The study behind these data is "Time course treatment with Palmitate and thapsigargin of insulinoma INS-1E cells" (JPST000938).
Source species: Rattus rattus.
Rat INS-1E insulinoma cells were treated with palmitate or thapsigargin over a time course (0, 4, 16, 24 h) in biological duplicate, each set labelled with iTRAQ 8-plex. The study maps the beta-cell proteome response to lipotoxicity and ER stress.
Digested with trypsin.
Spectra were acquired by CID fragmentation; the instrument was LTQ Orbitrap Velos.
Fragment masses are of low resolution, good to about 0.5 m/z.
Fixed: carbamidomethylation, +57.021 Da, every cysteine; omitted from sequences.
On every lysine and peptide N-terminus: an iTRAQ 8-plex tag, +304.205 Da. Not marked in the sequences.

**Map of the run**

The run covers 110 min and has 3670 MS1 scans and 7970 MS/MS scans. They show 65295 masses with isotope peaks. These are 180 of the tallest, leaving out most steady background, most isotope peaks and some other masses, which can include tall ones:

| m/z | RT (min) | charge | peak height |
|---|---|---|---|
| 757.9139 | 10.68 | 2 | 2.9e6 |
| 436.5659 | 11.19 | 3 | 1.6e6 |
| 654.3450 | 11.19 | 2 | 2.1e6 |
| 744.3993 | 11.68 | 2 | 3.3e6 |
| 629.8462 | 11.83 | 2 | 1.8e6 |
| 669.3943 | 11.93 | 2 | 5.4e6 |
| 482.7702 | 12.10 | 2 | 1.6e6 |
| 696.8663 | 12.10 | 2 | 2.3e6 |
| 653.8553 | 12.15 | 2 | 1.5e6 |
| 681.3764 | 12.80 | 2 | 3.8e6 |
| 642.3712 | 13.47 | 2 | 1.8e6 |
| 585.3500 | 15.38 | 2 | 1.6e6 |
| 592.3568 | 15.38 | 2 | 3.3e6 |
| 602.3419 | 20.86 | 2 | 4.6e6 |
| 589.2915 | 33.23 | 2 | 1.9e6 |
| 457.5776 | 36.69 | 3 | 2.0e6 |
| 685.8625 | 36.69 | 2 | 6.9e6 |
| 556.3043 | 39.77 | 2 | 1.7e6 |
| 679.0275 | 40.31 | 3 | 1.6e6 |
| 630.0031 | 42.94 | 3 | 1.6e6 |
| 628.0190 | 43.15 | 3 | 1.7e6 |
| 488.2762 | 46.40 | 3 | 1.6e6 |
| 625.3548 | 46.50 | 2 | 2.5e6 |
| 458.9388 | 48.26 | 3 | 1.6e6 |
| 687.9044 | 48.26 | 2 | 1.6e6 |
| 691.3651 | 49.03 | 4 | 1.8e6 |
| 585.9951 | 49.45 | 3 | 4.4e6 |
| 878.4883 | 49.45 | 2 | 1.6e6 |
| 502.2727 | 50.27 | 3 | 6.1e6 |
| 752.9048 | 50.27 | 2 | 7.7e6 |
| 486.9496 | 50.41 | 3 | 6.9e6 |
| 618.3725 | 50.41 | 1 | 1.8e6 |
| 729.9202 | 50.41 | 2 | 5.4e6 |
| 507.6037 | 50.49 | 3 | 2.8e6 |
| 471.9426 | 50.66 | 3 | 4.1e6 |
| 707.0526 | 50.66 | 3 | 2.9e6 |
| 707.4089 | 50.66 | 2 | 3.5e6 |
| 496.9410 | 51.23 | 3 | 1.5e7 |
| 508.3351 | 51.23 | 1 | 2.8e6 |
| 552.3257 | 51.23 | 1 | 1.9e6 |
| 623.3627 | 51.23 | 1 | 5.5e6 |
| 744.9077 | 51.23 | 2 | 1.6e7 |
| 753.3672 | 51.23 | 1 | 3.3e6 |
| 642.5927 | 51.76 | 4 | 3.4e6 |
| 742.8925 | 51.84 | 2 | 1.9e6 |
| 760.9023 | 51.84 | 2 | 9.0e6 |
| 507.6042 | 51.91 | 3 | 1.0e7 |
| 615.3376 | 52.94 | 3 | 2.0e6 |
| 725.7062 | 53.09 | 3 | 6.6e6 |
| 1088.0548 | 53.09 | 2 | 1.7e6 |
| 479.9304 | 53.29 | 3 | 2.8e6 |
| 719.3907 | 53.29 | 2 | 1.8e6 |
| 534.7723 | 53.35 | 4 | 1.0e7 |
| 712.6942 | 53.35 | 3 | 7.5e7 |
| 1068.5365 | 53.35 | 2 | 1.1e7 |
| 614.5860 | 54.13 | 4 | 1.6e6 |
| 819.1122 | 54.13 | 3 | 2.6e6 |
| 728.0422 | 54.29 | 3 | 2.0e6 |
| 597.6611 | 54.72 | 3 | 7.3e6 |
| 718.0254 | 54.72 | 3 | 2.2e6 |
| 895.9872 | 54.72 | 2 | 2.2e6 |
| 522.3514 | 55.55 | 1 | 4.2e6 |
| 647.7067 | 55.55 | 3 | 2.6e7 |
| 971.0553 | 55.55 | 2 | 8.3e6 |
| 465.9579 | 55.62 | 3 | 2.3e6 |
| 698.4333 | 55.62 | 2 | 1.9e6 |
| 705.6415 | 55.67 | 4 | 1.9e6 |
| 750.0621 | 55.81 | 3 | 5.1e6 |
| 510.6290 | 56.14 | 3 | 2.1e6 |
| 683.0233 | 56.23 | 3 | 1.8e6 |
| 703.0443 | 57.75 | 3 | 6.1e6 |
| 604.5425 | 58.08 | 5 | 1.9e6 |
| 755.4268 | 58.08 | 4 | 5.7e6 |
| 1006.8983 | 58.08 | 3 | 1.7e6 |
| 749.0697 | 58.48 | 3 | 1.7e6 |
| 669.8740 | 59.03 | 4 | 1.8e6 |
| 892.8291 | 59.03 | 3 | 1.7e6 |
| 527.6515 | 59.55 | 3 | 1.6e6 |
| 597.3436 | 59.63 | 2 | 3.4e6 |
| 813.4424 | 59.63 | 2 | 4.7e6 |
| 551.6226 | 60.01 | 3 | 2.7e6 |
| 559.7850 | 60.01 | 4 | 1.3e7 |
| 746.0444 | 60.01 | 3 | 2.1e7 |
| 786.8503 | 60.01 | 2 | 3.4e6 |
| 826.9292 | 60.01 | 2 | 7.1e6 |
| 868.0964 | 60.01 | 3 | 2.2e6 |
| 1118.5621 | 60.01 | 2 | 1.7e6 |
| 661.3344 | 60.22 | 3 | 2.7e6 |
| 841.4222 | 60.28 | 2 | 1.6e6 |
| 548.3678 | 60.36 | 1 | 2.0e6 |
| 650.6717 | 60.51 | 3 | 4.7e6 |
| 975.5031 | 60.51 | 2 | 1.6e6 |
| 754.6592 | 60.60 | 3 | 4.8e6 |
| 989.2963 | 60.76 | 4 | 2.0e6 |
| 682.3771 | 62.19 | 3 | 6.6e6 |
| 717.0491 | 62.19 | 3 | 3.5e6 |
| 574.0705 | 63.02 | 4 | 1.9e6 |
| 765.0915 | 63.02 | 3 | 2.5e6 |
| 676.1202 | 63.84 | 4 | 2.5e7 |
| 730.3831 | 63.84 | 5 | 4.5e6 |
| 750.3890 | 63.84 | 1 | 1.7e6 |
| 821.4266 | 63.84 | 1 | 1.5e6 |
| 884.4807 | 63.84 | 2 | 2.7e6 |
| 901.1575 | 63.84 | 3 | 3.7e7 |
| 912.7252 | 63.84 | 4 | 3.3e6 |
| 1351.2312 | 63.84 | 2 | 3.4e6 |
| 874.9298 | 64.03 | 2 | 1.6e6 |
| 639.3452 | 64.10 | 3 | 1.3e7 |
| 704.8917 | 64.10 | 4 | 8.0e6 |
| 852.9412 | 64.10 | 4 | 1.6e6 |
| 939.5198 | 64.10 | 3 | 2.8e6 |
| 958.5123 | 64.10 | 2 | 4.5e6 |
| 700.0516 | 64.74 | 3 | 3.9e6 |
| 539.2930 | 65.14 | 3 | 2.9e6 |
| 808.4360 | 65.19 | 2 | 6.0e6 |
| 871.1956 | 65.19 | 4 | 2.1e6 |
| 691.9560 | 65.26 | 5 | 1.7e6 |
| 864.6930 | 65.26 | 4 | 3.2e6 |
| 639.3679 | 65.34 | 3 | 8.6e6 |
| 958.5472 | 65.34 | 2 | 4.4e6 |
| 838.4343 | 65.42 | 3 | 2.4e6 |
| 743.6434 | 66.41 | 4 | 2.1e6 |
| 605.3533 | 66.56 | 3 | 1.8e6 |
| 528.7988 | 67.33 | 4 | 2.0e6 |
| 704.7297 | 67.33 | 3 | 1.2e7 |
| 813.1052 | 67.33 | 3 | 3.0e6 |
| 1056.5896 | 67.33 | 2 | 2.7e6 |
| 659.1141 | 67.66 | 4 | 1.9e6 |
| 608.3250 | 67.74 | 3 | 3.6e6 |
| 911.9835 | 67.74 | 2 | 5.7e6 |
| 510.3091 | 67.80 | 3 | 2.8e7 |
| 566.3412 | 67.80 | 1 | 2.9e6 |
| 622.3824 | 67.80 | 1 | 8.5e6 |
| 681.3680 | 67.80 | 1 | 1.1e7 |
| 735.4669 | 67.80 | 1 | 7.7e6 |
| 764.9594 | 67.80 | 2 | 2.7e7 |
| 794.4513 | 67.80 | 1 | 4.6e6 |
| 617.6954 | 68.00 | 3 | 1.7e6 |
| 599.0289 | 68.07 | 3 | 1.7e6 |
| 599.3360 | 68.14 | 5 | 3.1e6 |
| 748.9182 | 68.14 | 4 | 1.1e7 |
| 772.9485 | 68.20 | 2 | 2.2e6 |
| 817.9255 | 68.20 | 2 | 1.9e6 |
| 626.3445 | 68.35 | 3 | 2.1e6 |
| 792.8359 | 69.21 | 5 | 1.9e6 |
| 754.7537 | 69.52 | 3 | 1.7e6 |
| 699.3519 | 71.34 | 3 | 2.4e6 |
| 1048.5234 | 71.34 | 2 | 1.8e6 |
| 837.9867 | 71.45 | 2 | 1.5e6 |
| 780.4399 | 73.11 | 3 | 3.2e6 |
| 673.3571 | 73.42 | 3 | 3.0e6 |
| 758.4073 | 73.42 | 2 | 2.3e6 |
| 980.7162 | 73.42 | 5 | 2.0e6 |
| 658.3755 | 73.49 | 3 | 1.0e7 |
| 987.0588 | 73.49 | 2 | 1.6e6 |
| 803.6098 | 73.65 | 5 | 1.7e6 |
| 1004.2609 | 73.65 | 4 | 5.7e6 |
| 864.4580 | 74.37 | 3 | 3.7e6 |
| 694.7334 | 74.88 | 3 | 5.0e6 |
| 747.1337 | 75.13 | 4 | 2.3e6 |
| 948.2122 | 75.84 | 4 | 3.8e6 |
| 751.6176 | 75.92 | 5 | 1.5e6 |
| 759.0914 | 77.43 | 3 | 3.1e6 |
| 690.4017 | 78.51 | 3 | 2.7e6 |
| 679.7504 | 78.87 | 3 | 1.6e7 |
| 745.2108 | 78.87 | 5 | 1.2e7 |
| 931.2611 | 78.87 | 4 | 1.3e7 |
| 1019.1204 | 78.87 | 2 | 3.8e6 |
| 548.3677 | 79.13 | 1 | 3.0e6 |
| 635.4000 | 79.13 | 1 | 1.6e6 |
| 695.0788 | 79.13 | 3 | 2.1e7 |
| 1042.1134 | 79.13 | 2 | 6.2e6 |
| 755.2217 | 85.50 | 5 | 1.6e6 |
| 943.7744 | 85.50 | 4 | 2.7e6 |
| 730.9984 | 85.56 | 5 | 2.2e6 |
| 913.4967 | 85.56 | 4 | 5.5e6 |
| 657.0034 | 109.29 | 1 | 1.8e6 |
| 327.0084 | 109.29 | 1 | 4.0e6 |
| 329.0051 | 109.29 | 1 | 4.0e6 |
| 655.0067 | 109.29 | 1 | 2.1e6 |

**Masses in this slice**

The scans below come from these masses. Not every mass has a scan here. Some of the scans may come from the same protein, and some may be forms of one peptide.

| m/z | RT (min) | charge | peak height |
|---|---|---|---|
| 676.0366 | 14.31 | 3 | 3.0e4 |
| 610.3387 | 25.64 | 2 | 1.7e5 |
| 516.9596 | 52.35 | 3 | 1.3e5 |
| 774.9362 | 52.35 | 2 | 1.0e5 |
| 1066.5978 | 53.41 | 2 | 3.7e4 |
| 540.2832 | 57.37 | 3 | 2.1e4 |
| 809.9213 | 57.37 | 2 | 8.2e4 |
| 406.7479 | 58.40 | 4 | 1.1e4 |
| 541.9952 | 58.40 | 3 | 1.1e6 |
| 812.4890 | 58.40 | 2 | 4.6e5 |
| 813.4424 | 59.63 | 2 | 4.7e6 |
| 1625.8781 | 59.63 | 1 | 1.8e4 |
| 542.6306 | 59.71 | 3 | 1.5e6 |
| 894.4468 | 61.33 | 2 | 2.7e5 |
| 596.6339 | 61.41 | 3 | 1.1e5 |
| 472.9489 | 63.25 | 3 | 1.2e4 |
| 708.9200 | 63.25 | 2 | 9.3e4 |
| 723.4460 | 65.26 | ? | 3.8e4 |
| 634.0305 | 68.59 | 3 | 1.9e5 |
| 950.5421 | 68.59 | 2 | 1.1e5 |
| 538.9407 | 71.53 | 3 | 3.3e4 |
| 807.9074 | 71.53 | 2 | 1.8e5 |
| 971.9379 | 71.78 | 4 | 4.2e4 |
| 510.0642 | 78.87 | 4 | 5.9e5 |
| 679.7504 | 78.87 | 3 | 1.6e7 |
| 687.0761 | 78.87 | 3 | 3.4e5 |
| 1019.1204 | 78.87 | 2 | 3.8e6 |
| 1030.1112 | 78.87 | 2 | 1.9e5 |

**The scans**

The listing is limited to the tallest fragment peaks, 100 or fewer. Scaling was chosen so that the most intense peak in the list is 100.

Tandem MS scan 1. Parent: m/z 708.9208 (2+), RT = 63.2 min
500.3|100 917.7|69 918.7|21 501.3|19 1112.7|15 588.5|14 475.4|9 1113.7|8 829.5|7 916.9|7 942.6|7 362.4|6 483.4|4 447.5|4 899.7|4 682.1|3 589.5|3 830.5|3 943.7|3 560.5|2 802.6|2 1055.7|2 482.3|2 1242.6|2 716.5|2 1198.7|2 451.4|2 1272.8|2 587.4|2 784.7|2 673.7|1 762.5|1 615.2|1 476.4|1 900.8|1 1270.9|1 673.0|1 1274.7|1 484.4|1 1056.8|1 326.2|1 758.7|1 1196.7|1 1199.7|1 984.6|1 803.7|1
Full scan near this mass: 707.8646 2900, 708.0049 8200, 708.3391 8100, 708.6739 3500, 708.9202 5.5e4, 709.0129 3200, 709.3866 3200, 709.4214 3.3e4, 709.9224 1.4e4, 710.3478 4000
Fragment matches: y4 (500.3) | y7 (829.5) | y8 (942.6) | y9 (1055.7) | b1 (362.4) | b2 (475.4) | b3 (588.5) | b5 (802.6) | b6 (917.7) | b8 (1113.7) | y4-NH3 (483.4) | b6-H2O (899.7) | a2 (447.5) | a3 (560.5) | b2 13C (476.4) | y4-NH3 13C (484.4) | y4 13C (501.3) | b3 13C (589.5) | b5 13C (803.7) | y7 13C (830.5) | b6-H2O 13C (900.8) | b6 13C (918.7) | y8 13C (943.7) | y9 13C (1056.8)
Potential peptides:
- GLLLTDPVER [99%]

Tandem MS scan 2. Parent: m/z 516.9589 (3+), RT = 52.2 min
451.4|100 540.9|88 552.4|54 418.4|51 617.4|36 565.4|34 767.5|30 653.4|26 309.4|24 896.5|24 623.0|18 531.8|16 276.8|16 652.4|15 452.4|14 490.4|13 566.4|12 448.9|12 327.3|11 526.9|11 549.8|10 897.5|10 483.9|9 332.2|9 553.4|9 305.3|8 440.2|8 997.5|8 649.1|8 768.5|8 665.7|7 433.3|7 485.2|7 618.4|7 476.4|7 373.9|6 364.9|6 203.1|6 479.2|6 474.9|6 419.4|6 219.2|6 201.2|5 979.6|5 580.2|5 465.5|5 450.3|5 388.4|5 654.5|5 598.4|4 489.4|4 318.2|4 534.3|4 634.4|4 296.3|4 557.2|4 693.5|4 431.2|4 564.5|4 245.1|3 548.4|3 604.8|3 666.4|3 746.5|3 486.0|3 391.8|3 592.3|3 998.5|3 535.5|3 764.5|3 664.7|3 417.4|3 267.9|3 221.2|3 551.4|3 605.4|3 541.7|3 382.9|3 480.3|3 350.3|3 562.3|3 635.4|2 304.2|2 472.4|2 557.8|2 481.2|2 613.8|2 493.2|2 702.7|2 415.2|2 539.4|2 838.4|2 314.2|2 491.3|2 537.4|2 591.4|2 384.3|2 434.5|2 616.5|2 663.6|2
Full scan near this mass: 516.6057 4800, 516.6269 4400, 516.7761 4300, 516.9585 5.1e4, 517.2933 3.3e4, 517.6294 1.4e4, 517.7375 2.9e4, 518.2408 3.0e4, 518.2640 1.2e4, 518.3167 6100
Fragment matches: y1 (451.4) | y2 (552.4) | y2++ (276.8) | y3 (653.4) | y3++ (327.3) | y4++ (391.8) | b1 (418.4) | b2 (565.4) | b3 (652.4) | b4 (767.5) | b5 (896.5) | b5++ (448.9) | b6 (997.5) | b7++ (549.8) | y6-H2O++ (483.9) | b3-H2O (634.4) | b6-H2O++ (490.4) | b7-H2O++ (540.9) | a2 (537.4) | b1 13C (419.4) | y1 13C (452.4) | y2 13C (553.4) | y3 13C (654.5) | b4 13C (768.5) | b6 13C (998.5)
Potential peptides:
- LFSDETTK [90%]

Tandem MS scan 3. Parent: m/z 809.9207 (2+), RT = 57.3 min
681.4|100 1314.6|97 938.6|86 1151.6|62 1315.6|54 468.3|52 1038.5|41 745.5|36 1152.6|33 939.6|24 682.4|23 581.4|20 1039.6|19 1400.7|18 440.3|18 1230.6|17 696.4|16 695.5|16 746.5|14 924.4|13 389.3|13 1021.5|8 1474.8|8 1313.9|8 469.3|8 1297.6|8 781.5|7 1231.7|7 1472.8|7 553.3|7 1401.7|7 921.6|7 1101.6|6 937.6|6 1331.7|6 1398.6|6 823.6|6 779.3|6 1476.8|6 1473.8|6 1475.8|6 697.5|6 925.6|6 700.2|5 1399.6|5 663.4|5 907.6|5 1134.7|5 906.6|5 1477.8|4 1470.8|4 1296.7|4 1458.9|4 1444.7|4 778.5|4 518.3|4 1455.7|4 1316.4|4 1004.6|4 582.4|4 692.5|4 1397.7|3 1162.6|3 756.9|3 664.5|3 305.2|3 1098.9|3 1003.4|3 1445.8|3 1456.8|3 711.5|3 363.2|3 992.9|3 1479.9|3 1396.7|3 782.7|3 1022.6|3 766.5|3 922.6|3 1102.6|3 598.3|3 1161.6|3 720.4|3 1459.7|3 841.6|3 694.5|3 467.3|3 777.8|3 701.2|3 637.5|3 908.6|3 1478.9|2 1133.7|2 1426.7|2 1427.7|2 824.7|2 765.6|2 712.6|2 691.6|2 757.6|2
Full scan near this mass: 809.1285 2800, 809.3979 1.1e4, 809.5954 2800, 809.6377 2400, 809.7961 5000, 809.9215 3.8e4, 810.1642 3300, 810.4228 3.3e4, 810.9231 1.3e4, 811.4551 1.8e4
Fragment matches: y3 (389.3) | y4 (518.3) | y5 (681.4) | y7 (924.4) | y8 (1038.5) | y9 (1151.6) | b1 (468.3) | b2 (581.4) | b3 (695.5) | b5 (938.6) | b6 (1101.6) | b7 (1230.6) | b8 (1331.7) | b9 (1444.7) | y5-H2O (663.4) | y6-H2O (778.5) | y6-NH3 (779.3) | y8-NH3 (1021.5) | b5-NH3 (921.6) | b8-NH3 (1314.6) | b9-H2O (1426.7) | a1 (440.3) | a2 (553.3) | b1 13C (469.3) | b2 13C (582.4) | y5 13C (682.4) | b5-NH3 13C (922.6) | y7 13C (925.6) | b5 13C (939.6) | y8-NH3 13C (1022.6) | y8 13C (1039.6) | b6 13C (1102.6) | y9 13C (1152.6) | b7 13C (1231.7) | b8-NH3 13C (1315.6) | b9 13C (1445.8)
Potential peptides:
- YLNQDYETLR [99%]

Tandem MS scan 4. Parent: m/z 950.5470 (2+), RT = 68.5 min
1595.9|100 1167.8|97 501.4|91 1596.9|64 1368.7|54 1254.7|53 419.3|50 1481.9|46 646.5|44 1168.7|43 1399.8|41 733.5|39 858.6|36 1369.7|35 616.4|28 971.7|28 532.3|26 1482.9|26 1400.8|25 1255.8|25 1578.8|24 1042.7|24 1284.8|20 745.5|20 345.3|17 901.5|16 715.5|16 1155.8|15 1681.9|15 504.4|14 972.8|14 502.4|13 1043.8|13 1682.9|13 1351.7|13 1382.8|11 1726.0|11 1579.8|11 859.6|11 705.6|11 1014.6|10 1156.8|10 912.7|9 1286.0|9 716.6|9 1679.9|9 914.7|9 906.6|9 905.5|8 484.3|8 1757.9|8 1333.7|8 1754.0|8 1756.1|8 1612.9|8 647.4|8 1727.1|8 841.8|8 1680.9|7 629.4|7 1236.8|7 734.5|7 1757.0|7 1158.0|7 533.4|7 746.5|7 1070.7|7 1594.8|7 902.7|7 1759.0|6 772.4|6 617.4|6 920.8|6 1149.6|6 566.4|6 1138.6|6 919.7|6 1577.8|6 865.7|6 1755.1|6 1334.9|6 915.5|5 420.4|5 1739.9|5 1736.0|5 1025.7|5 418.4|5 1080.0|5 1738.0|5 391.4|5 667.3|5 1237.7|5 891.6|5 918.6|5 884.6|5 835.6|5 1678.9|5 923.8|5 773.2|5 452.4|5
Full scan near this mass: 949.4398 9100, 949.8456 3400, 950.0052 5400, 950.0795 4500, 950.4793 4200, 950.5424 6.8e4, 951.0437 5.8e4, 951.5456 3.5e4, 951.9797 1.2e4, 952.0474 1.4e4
Fragment matches: y4 (501.4) | y5 (616.4) | y6 (745.5) | y7 (858.6) | y8 (971.7) | y9 (1070.7) | y10 (1167.8) | y11 (1254.7) | y12 (1368.7) | y13 (1481.9) | b1 (419.3) | b2 (532.3) | b3 (646.5) | b4 (733.5) | b7 (1042.7) | b8 (1155.8) | b9 (1284.8) | b10 (1399.8) | b12 (1612.9) | b13 (1726.0) | y4-NH3 (484.3) | y11-H2O (1236.8) | y12-NH3 (1351.7) | b3-NH3 (629.4) | b4-H2O (715.5) | b6-NH3 (912.7) | b7-NH3 (1025.7) | b10-NH3 (1382.8) | a1 (391.4) | a2 (504.4) | a4 (705.6) | b1 13C (420.4) | y4 13C (502.4) | b2 13C (533.4) | y5 13C (617.4) | b3 13C (647.4) | b4 13C (734.5) | y6 13C (746.5) | y7 13C (859.6) | y8 13C (972.8) | b7 13C (1043.8) | b8 13C (1156.8) | y10 13C (1168.7) | y11 13C (1255.8) | b9 13C (1286.0) | y12 13C (1369.7) | b10 13C (1400.8) | y13 13C (1482.9) | b13 13C (1727.1)
Potential peptides:
- NLNSPVLLEDNVIR [90%]

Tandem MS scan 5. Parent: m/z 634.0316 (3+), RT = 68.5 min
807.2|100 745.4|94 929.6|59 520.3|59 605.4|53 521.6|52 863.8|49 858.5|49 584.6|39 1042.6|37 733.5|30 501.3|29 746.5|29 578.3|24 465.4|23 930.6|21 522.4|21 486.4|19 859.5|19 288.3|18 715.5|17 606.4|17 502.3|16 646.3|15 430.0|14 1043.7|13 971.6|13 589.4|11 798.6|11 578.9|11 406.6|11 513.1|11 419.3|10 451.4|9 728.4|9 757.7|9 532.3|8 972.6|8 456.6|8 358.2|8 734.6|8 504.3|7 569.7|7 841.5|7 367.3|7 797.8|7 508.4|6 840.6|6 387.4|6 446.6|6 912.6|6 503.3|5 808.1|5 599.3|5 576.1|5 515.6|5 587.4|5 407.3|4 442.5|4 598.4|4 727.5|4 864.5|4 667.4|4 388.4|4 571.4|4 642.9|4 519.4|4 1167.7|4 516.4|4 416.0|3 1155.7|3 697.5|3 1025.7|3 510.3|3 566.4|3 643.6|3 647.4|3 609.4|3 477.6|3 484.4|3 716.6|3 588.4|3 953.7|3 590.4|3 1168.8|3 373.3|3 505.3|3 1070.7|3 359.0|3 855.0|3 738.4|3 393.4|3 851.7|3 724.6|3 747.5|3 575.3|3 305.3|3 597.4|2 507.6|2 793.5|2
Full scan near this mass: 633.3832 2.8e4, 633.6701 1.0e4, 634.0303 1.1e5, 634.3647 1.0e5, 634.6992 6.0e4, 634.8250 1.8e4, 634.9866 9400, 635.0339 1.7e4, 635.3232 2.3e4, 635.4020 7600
The same neutral mass as scan 4, at another charge and at about the same time. Recurring here: scan 4's b7, b8, y4, y6, y7, y8, y9 and y10.
Fragment matches: y2 (288.3) | y3 (387.4) | y4 (501.3) | y6 (745.4) | y7 (858.5) | y7++ (430.0) | y8 (971.6) | y8++ (486.4) | y9 (1070.7) | y10 (1167.7) | y10++ (584.6) | b1 (419.3) | b2 (532.3) | b3 (646.3) | b4 (733.5) | b6 (929.6) | b6++ (465.4) | b7 (1042.6) | b7++ (521.6) | b8 (1155.7) | b8++ (578.3) | b11++ (757.7) | b12++ (807.2) | b13++ (863.8) | y4-NH3 (484.4) | y6-NH3 (728.4) | b4-H2O (715.5) | b6-NH3 (912.6) | b7-H2O++ (513.1) | b3 13C (647.4) | b4-H2O 13C (716.6) | b4 13C (734.6) | y6 13C (746.5) | y7 13C (859.5) | b6 13C (930.6) | y8 13C (972.6) | b7 13C (1043.7) | y10 13C (1168.8)
Potential peptides:
- NLNSPVLLEDNVIR [99%]

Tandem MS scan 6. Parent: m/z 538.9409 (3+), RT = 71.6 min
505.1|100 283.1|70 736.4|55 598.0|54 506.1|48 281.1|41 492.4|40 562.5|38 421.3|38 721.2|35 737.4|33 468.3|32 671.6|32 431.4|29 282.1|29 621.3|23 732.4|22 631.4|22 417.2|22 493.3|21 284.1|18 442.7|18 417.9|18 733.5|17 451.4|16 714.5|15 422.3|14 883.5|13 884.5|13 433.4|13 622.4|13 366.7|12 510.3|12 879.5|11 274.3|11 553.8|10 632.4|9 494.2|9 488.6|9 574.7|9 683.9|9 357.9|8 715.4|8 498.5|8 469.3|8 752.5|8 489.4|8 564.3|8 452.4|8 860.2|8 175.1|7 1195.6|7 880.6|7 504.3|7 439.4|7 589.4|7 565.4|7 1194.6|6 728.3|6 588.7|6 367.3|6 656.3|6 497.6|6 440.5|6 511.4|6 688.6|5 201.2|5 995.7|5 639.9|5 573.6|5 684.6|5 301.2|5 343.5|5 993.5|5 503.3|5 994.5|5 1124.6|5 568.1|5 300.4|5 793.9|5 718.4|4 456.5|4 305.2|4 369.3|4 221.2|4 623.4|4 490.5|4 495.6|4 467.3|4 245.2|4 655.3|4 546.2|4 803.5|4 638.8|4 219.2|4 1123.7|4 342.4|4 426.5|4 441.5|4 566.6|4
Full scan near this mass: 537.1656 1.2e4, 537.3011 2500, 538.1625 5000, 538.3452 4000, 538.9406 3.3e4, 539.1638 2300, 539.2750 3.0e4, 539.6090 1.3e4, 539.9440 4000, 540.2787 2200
Fragment matches: y1 (175.1) | y2 (274.3) | y3 (421.3) | y4 (492.4) | y5 (621.3) | y6 (736.4) | y7 (883.5) | y7++ (442.7) | y9++ (574.7) | b1 (468.3) | b2 (631.4) | b3 (732.4) | b4 (879.5) | b6 (1123.7) | b6++ (562.5) | b7 (1194.6) | b7++ (598.0) | b8++ (671.6) | b9++ (721.2) | y6-H2O (718.4) | y7-H2O++ (433.4) | b3-H2O (714.5) | y3 13C (422.3) | b1 13C (469.3) | b2 13C (632.4) | b3-H2O 13C (715.4) | y6 13C (737.4) | b4 13C (880.6)
Potential peptides:
- YYTFDEAFVR [99%]

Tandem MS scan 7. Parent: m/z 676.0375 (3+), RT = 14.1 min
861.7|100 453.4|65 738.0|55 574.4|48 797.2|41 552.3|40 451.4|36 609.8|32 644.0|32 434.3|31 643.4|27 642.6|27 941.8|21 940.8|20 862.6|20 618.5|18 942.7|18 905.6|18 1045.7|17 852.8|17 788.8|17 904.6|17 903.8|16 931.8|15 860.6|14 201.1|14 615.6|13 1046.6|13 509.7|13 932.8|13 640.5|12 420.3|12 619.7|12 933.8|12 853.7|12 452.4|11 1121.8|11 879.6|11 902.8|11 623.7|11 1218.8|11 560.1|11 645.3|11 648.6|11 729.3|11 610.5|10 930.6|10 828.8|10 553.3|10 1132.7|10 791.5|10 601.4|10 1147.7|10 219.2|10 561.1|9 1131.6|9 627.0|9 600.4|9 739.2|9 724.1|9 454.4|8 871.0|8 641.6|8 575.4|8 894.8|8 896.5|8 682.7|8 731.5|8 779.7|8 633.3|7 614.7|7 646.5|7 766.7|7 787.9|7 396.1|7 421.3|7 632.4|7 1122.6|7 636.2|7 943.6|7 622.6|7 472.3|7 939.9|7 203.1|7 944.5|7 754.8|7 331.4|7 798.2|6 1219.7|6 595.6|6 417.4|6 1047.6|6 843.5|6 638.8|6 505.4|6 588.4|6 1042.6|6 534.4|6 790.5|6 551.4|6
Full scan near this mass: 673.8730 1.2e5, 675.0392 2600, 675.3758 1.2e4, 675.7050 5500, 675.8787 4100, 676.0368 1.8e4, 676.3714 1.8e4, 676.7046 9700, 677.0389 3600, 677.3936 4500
Fragment matches: y1 (451.4) | y2 (552.3) | y5 (879.6) | y7 (1121.8) | y11++ (797.2) | b1 (434.3) | b2 (505.4) | b3++ (331.4) | b5 (905.6) | b5++ (453.4) | b6++ (509.7) | b7 (1147.7) | b7++ (574.4) | b8 (1218.8) | b8++ (609.8) | b10++ (738.0) | y2-H2O (534.4) | y4-NH3 (791.5) | b3-H2O (643.4) | y1 13C (452.4) | y2 13C (553.3) | y7 13C (1122.6)
Potential peptides:
- EAREDLEAQQTK [99%]

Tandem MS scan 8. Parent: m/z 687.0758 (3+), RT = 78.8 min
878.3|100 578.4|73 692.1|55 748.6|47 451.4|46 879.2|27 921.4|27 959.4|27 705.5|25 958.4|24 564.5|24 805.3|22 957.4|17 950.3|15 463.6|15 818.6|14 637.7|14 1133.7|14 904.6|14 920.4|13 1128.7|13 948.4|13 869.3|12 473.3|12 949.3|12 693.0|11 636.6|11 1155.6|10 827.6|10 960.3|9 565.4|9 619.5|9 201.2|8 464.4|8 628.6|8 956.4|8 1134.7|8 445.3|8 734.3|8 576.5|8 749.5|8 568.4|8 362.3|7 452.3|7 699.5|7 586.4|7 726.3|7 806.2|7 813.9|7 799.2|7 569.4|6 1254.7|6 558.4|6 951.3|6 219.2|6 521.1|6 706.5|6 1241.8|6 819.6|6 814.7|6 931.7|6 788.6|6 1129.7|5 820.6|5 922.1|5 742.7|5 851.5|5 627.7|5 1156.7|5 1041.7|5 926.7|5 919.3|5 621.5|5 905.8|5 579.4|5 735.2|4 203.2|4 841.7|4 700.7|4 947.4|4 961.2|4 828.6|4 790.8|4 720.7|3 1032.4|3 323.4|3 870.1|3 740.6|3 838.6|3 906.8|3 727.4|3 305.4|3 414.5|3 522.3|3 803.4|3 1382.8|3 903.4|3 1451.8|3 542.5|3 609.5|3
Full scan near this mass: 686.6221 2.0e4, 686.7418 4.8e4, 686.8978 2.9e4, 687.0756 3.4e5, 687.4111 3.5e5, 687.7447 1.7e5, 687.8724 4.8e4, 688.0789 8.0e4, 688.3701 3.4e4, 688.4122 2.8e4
Fragment matches: y1 (451.4) | y2 (564.5) | y5 (904.6) | y6 (1041.7) | y7 (1128.7) | y8 (1241.8) | y8++ (621.5) | y10++ (742.7) | y11++ (799.2) | b1 (362.3) | b3 (576.5) | b4 (705.5) | b5 (818.6) | b6 (931.7) | b8 (1155.6) | b8++ (578.4) | b9 (1254.7) | b10 (1382.8) | b10++ (692.1) | b11++ (748.6) | b12++ (805.3) | y4-NH3 (788.6) | b2-H2O (445.3) | y1 13C (452.3) | y2 13C (565.4) | b4 13C (706.5) | b5 13C (819.6) | y5 13C (905.8) | y7 13C (1129.7) | b8 13C (1156.7)
Potential peptides:
- GTIEILSDVQLIK, carrying a sodium ion in place of a proton (+21.982 Da) at an undetermined site [90%]

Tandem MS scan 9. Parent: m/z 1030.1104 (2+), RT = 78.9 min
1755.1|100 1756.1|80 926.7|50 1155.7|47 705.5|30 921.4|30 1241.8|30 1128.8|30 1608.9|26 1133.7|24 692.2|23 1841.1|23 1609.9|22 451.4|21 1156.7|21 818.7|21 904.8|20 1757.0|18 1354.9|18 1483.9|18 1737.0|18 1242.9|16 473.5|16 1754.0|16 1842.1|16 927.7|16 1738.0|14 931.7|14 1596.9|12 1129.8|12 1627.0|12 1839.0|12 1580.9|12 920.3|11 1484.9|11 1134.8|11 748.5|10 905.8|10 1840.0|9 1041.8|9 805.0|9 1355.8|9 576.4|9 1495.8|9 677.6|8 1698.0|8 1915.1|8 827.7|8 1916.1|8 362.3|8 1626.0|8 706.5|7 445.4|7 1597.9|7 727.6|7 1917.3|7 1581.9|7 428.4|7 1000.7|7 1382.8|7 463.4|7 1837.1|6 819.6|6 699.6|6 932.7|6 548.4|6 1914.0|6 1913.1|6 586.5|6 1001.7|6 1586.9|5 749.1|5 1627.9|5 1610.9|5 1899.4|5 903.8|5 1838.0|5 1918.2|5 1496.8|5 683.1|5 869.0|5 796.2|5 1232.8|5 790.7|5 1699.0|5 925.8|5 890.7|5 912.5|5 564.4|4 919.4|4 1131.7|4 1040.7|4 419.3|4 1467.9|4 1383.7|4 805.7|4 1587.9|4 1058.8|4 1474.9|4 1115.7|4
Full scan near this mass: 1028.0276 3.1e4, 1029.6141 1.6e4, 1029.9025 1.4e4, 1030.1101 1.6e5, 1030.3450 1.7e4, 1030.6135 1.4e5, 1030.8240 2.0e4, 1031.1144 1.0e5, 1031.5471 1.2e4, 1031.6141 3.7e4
Same neutral mass as scan 8, at another charge and at about the same time. The peaks in common include that scan's b8, b10, y1, y2, y5, y6, y7 and y8.
Fragment matches: y1 (451.4) | y2 (564.4) | y3 (677.6) | y4 (805.7) | y5 (904.8) | y6 (1041.8) | y7 (1128.8) | y8 (1241.8) | y9 (1354.9) | y10 (1483.9) | y11 (1596.9) | y12 (1698.0) | b1 (362.3) | b2 (463.4) | b3 (576.4) | b4 (705.5) | b5 (818.7) | b6 (931.7) | b8 (1155.7) | b10 (1382.8) | b11 (1495.8) | b12 (1608.9) | b2-H2O (445.4) | b7-H2O (1000.7) | a3 (548.4) | b4 13C (706.5) | b5 13C (819.6) | y5 13C (905.8) | b6 13C (932.7) | y7 13C (1129.8) | b8 13C (1156.7) | y8 13C (1242.9) | y9 13C (1355.8) | b10 13C (1383.7) | y10 13C (1484.9) | b11 13C (1496.8) | y11 13C (1597.9) | b12 13C (1609.9) | y12 13C (1699.0)
Potential peptides:
- GTIEILSDVQLIK plus a sodium ion in place of a proton (+21.982 Da), site not determined [90%]

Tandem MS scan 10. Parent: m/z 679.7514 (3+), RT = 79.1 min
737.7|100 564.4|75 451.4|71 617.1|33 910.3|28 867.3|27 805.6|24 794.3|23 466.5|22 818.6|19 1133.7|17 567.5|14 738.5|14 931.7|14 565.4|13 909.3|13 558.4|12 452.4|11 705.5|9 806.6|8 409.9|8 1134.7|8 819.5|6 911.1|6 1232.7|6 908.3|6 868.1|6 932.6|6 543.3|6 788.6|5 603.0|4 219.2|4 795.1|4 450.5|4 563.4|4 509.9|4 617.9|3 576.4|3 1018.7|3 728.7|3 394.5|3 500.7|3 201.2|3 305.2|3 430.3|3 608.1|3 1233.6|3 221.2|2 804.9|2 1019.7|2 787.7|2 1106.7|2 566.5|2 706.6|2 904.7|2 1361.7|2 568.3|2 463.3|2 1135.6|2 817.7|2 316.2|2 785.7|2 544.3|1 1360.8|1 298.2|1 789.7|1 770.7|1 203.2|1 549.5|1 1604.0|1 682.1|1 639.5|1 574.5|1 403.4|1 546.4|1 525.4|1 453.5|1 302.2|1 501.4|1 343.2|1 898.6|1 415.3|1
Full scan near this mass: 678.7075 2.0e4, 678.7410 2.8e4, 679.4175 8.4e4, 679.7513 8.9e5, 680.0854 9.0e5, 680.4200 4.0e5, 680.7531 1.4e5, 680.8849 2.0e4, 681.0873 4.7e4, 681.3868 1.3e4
Compared with scan 8, this peptide measures about 21.97 Da lighter. The peaks in common include that scan's b3, b4, b5, b6, y1 and y2. Shifted by that mass, divided by the ion's charge: that scan's b8 to 1133.7, b8++ to 567.5, b9 to 1232.7, b11++ to 737.7, b12++ to 794.3.
Fragment matches: y1 (451.4) | y2 (564.4) | y4 (805.6) | y7 (1106.7) | b3 (576.4) | b4 (705.5) | b5 (818.6) | b5++ (409.9) | b6 (931.7) | b6++ (466.5) | b7 (1018.7) | b7++ (509.9) | b8 (1133.7) | b8++ (567.5) | b9 (1232.7) | b9++ (617.1) | b11++ (737.7) | b12++ (794.3) | b9-H2O++ (608.1) | b11-H2O++ (728.7) | b3-H2O or b8-H2O++ (558.4) | y1 13C (452.4) | y2 13C (565.4) | b4 13C (706.6) | y4 13C (806.6) | b5 13C (819.5) | b6 13C (932.6) | b8 13C (1134.7) | b9 13C (1233.6)
Potential peptides:
- GTIEILSDVQLIK [99%]

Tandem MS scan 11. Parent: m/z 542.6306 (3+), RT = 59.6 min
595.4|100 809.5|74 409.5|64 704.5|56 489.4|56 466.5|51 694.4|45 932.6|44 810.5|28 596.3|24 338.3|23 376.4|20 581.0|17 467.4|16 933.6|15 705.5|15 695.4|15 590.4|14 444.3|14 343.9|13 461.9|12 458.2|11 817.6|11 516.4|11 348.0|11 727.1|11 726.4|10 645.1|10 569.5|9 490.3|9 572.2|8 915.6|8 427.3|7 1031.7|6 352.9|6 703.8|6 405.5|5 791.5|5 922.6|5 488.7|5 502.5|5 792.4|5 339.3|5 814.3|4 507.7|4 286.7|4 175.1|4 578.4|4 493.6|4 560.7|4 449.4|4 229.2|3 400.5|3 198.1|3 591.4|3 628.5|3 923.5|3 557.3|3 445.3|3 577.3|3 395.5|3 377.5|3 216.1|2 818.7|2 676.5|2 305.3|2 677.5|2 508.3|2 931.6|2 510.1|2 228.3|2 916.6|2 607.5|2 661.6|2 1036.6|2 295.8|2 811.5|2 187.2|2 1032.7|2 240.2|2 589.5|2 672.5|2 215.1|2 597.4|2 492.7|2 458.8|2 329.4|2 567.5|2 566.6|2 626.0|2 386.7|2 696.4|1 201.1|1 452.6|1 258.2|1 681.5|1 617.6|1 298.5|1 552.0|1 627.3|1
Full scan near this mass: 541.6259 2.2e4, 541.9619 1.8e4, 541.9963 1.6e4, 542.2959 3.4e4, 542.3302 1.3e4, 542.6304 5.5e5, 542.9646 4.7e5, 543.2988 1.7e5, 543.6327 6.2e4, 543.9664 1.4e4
Fragment matches: y1 (175.1) | y2 (338.3) | y4 (595.4) | y5 (694.4) | y5++ (348.0) | y6 (809.5) | y7 (922.6) | y7++ (461.9) | y8 (1036.6) | y9++ (569.5) | b1 (376.4) | b2 (489.4) | b3 (590.4) | b4 (704.5) | b5 (817.6) | b5++ (409.5) | b6 (932.6) | b7 (1031.7) | b7++ (516.4) | b8++ (581.0) | b9++ (645.1) | b10++ (726.4) | y4-H2O (577.3) | y4-NH3 (578.4) | b8-H2O++ (572.2) | b6++ or y3 (466.5) | b1 13C (377.5) | b2 13C (490.3) | b3 13C (591.4) | y4 13C (596.3) | y5 13C (695.4) | b4 13C (705.5) | y6 13C (810.5) | b5 13C (818.7) | y7 13C (923.5) | b6 13C (933.6) | b7 13C (1032.7)
Potential peptides:
- AITNLDVEQYR [99%]

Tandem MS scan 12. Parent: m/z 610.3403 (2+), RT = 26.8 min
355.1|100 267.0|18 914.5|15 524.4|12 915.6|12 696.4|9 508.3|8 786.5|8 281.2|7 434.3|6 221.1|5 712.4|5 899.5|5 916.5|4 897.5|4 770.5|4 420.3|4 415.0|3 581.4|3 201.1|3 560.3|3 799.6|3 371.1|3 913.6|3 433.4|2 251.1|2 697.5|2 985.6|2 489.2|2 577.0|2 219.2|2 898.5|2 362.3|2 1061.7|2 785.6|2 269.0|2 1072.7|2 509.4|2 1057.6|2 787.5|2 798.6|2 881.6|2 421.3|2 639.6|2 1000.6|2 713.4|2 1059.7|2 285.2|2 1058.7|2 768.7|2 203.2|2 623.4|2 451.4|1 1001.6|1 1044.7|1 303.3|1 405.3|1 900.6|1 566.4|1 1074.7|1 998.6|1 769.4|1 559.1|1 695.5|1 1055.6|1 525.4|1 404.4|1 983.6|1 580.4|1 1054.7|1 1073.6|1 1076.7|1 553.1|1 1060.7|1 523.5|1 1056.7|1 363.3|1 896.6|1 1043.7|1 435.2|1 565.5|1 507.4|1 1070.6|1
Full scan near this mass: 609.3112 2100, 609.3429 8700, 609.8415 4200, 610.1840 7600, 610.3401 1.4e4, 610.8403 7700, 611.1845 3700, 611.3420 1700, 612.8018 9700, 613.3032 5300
Fragment matches: -
Potential peptides: not identified

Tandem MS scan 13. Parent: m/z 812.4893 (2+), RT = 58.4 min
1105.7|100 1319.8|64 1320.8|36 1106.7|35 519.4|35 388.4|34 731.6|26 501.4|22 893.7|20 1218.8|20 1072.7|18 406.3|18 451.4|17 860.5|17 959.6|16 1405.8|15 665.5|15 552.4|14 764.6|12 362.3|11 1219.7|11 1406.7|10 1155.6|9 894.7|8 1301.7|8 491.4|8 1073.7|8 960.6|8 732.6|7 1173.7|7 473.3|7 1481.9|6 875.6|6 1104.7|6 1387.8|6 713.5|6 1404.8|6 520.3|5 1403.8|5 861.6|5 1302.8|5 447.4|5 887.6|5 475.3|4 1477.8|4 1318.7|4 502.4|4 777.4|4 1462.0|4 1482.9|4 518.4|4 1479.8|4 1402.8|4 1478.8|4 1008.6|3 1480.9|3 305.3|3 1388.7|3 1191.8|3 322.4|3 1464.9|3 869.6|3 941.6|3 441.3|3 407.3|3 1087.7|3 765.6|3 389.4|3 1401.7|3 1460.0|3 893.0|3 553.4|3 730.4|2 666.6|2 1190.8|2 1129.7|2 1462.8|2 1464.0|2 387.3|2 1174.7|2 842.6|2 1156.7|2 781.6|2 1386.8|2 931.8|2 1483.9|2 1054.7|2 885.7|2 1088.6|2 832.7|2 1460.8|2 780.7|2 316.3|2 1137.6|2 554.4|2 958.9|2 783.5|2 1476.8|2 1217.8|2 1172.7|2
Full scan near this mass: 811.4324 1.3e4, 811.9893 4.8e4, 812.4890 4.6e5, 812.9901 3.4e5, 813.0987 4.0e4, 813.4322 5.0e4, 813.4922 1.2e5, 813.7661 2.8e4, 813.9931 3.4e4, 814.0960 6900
Fragment matches: y1 (451.4) | y2 (552.4) | y3 (665.5) | y4 (764.6) | y5 (893.7) | y5++ (447.4) | y6 (1008.6) | y7 (1105.7) | y8 (1218.8) | b1 (406.3) | b2 (519.4) | b4 (731.6) | b5 (860.5) | b6 (959.6) | b7 (1072.7) | b8 (1173.7) | y5-H2O (875.6) | y7-H2O (1087.7) | b2-H2O (501.4) | b4-H2O (713.5) | b5-H2O (842.6) | b6-H2O (941.6) | b7-H2O (1054.7) | b8-H2O (1155.6) | a2 (491.4) | b1 13C (407.3) | b2 13C (520.3) | y3 13C (666.6) | b4 13C (732.6) | y4 13C (765.6) | b5 13C (861.6) | y5 13C (894.7) | b6 13C (960.6) | b7 13C (1073.7) | y7 13C (1106.7) | b8-H2O 13C (1156.7) | b8 13C (1174.7) | y8 13C (1219.7)
Potential peptides:
- TLPDEVLTK [99%]

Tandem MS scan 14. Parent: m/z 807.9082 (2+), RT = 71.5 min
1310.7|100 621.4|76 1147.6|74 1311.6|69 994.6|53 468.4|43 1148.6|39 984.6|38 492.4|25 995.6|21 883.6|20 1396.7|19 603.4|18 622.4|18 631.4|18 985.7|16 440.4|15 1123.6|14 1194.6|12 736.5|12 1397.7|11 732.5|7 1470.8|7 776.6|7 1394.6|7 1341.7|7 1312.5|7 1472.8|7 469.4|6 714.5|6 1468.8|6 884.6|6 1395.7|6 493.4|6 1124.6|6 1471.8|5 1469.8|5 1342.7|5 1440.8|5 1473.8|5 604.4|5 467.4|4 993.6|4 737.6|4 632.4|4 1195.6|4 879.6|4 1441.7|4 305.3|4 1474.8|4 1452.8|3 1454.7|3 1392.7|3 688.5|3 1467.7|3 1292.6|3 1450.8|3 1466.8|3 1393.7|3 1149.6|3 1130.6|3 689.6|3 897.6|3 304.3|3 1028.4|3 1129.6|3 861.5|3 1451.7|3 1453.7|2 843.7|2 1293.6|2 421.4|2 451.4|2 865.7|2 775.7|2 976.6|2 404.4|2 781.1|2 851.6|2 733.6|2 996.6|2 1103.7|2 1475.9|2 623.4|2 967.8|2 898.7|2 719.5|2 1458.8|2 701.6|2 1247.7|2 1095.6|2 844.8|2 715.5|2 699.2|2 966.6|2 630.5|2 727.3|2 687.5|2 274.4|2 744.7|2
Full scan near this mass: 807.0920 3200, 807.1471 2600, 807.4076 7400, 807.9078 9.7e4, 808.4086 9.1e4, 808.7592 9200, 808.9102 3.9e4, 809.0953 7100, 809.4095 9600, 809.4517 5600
The same neutral mass as scan 6, in a different charge state and at about the same time. The peaks in common include that scan's b4, b6, b7, y3, y4, y5, y6 and y7.
Fragment matches: y3 (421.4) | y4 (492.4) | y5 (621.4) | y6 (736.5) | y7 (883.6) | y8 (984.6) | y9 (1147.6) | b1 (468.4) | b2 (631.4) | b3 (732.5) | b4 (879.6) | b5 (994.6) | b6 (1123.6) | b7 (1194.6) | b8 (1341.7) | b9 (1440.8) | y3-NH3 (404.4) | y9-H2O (1129.6) | y9-NH3 (1130.6) | b3-H2O (714.5) | b4-H2O (861.5) | b5-H2O (976.6) | a1 (440.4) | a2 (603.4) | a4 (851.6) | b1 13C (469.4) | y4 13C (493.4) | y5 13C (622.4) | b2 13C (632.4) | b3-H2O 13C (715.5) | b3 13C (733.6) | y6 13C (737.6) | y7 13C (884.6) | y8 13C (985.7) | b5 13C (995.6) | b6 13C (1124.6) | y9 13C (1148.6) | b7 13C (1195.6) | b8 13C (1342.7) | b9 13C (1441.7)
Potential peptides:
- YYTFDEAFVR [99%]

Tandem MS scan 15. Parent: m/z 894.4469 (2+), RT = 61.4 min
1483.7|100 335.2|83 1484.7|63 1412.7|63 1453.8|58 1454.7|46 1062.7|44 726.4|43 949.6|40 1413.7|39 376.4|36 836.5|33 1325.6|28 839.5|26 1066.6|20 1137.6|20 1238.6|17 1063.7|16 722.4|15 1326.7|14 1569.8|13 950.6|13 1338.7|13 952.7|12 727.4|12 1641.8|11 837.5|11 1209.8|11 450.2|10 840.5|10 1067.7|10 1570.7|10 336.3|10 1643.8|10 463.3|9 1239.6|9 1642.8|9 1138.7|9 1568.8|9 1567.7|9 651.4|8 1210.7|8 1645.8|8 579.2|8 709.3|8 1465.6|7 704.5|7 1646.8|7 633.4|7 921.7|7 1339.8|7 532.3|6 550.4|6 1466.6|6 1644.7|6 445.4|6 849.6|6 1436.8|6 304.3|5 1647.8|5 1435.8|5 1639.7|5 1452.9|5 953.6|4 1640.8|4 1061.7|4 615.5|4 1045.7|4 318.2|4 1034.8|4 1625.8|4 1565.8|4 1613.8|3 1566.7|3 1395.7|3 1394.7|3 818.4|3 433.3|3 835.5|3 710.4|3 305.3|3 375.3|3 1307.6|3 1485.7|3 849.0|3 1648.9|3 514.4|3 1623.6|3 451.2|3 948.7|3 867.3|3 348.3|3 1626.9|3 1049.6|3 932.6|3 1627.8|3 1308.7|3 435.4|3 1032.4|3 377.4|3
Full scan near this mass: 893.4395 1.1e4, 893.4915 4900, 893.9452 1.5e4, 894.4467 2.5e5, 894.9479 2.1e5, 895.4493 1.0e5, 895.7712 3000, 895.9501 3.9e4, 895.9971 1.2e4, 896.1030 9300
Fragment matches: y2 (335.2) | y3 (450.2) | y4 (579.2) | y5 (726.4) | y6 (839.5) | y7 (952.7) | y8 (1066.6) | y9 (1137.6) | y10 (1238.6) | y11 (1325.6) | y12 (1412.7) | b1 (376.4) | b2 (463.3) | b3 (550.4) | b4 (651.4) | b5 (722.4) | b6 (836.5) | b7 (949.6) | b8 (1062.7) | b9 (1209.8) | b10 (1338.7) | b11 (1453.8) | b12 (1613.8) | y2-NH3 (318.2) | y3-NH3 (433.3) | y5-NH3 (709.3) | y8-NH3 (1049.6) | y12-H2O (1394.7) | y12-NH3 (1395.7) | b2-H2O (445.4) | b3-H2O (532.3) | b4-H2O (633.4) | b5-H2O (704.5) | b6-H2O (818.4) | b7-NH3 (932.6) | b8-NH3 (1045.7) | b11-H2O (1435.8) | b11-NH3 (1436.8) | a1 (348.3) | a2 (435.4) | b1 13C (377.4) | y3 13C (451.2) | y5-NH3 13C (710.4) | y5 13C (727.4) | b6 13C (837.5) | y6 13C (840.5) | b7 13C (950.6) | y7 13C (953.6) | b8 13C (1063.7) | y8 13C (1067.7) | y9 13C (1138.7) | b9 13C (1210.7) | y10 13C (1239.6) | y11 13C (1326.7) | b10 13C (1339.8) | y12 13C (1413.7) | b11 13C (1454.7)
Potential peptides:
- ASSTANLIFEDCR [99%]

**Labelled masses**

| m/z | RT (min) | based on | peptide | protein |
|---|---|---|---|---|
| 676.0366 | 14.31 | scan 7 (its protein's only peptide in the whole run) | EAREDLEAQQTK | Ccdc51 (rests on one peptide) |
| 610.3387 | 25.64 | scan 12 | not assigned | - |
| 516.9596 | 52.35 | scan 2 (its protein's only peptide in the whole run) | LFSDETTK | Ddx24 (rests on one peptide) |
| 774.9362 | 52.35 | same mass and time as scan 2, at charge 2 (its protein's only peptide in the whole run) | LFSDETTK | Ddx24 (rests on one peptide) |
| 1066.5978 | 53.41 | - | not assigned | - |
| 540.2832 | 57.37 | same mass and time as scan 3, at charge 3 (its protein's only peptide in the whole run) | YLNQDYETLR | Capn2 (rests on one peptide) |
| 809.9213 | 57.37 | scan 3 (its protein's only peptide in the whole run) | YLNQDYETLR | Capn2 (rests on one peptide) |
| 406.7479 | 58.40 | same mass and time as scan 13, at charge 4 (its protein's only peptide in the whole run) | TLPDEVLTK | Api5 (rests on one peptide) |
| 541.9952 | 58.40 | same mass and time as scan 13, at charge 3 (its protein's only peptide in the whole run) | TLPDEVLTK | Api5 (rests on one peptide) |
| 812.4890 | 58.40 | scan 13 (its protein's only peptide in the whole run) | TLPDEVLTK | Api5 (rests on one peptide) |
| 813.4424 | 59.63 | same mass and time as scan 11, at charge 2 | AITNLDVEQYR | Gpd2 |
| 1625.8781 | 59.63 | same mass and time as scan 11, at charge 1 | AITNLDVEQYR | Gpd2 |
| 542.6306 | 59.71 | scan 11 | AITNLDVEQYR | Gpd2 |
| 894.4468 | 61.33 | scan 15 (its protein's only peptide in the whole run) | ASSTANLIFEDCR | Acads (rests on one peptide) |
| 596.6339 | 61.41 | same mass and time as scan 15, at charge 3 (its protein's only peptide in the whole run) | ASSTANLIFEDCR | Acads (rests on one peptide) |
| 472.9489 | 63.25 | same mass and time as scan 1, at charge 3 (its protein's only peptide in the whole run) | GLLLTDPVER | Golga7b (rests on one peptide) |
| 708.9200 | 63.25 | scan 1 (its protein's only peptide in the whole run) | GLLLTDPVER | Golga7b (rests on one peptide) |
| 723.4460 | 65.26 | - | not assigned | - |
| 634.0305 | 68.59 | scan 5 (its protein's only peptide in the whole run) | NLNSPVLLEDNVIR | Pigg (rests on one peptide) |
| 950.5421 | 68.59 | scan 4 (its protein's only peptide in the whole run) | NLNSPVLLEDNVIR | Pigg (rests on one peptide) |
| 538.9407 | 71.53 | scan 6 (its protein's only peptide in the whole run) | YYTFDEAFVR | Fibp (rests on one peptide) |
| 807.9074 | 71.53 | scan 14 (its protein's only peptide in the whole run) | YYTFDEAFVR | Fibp (rests on one peptide) |
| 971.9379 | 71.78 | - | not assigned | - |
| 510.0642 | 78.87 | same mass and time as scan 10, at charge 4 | GTIEILSDVQLIK | Rplp0 |
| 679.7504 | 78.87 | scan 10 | GTIEILSDVQLIK | Rplp0 |
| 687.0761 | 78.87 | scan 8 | GTIEILSDVQLIK + a sodium ion in place of a proton (+21.982 Da) (site open) | Rplp0 |
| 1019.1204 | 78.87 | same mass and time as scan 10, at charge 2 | GTIEILSDVQLIK | Rplp0 |
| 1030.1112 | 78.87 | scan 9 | GTIEILSDVQLIK + a sodium ion in place of a proton (+21.982 Da) (site open) | Rplp0 |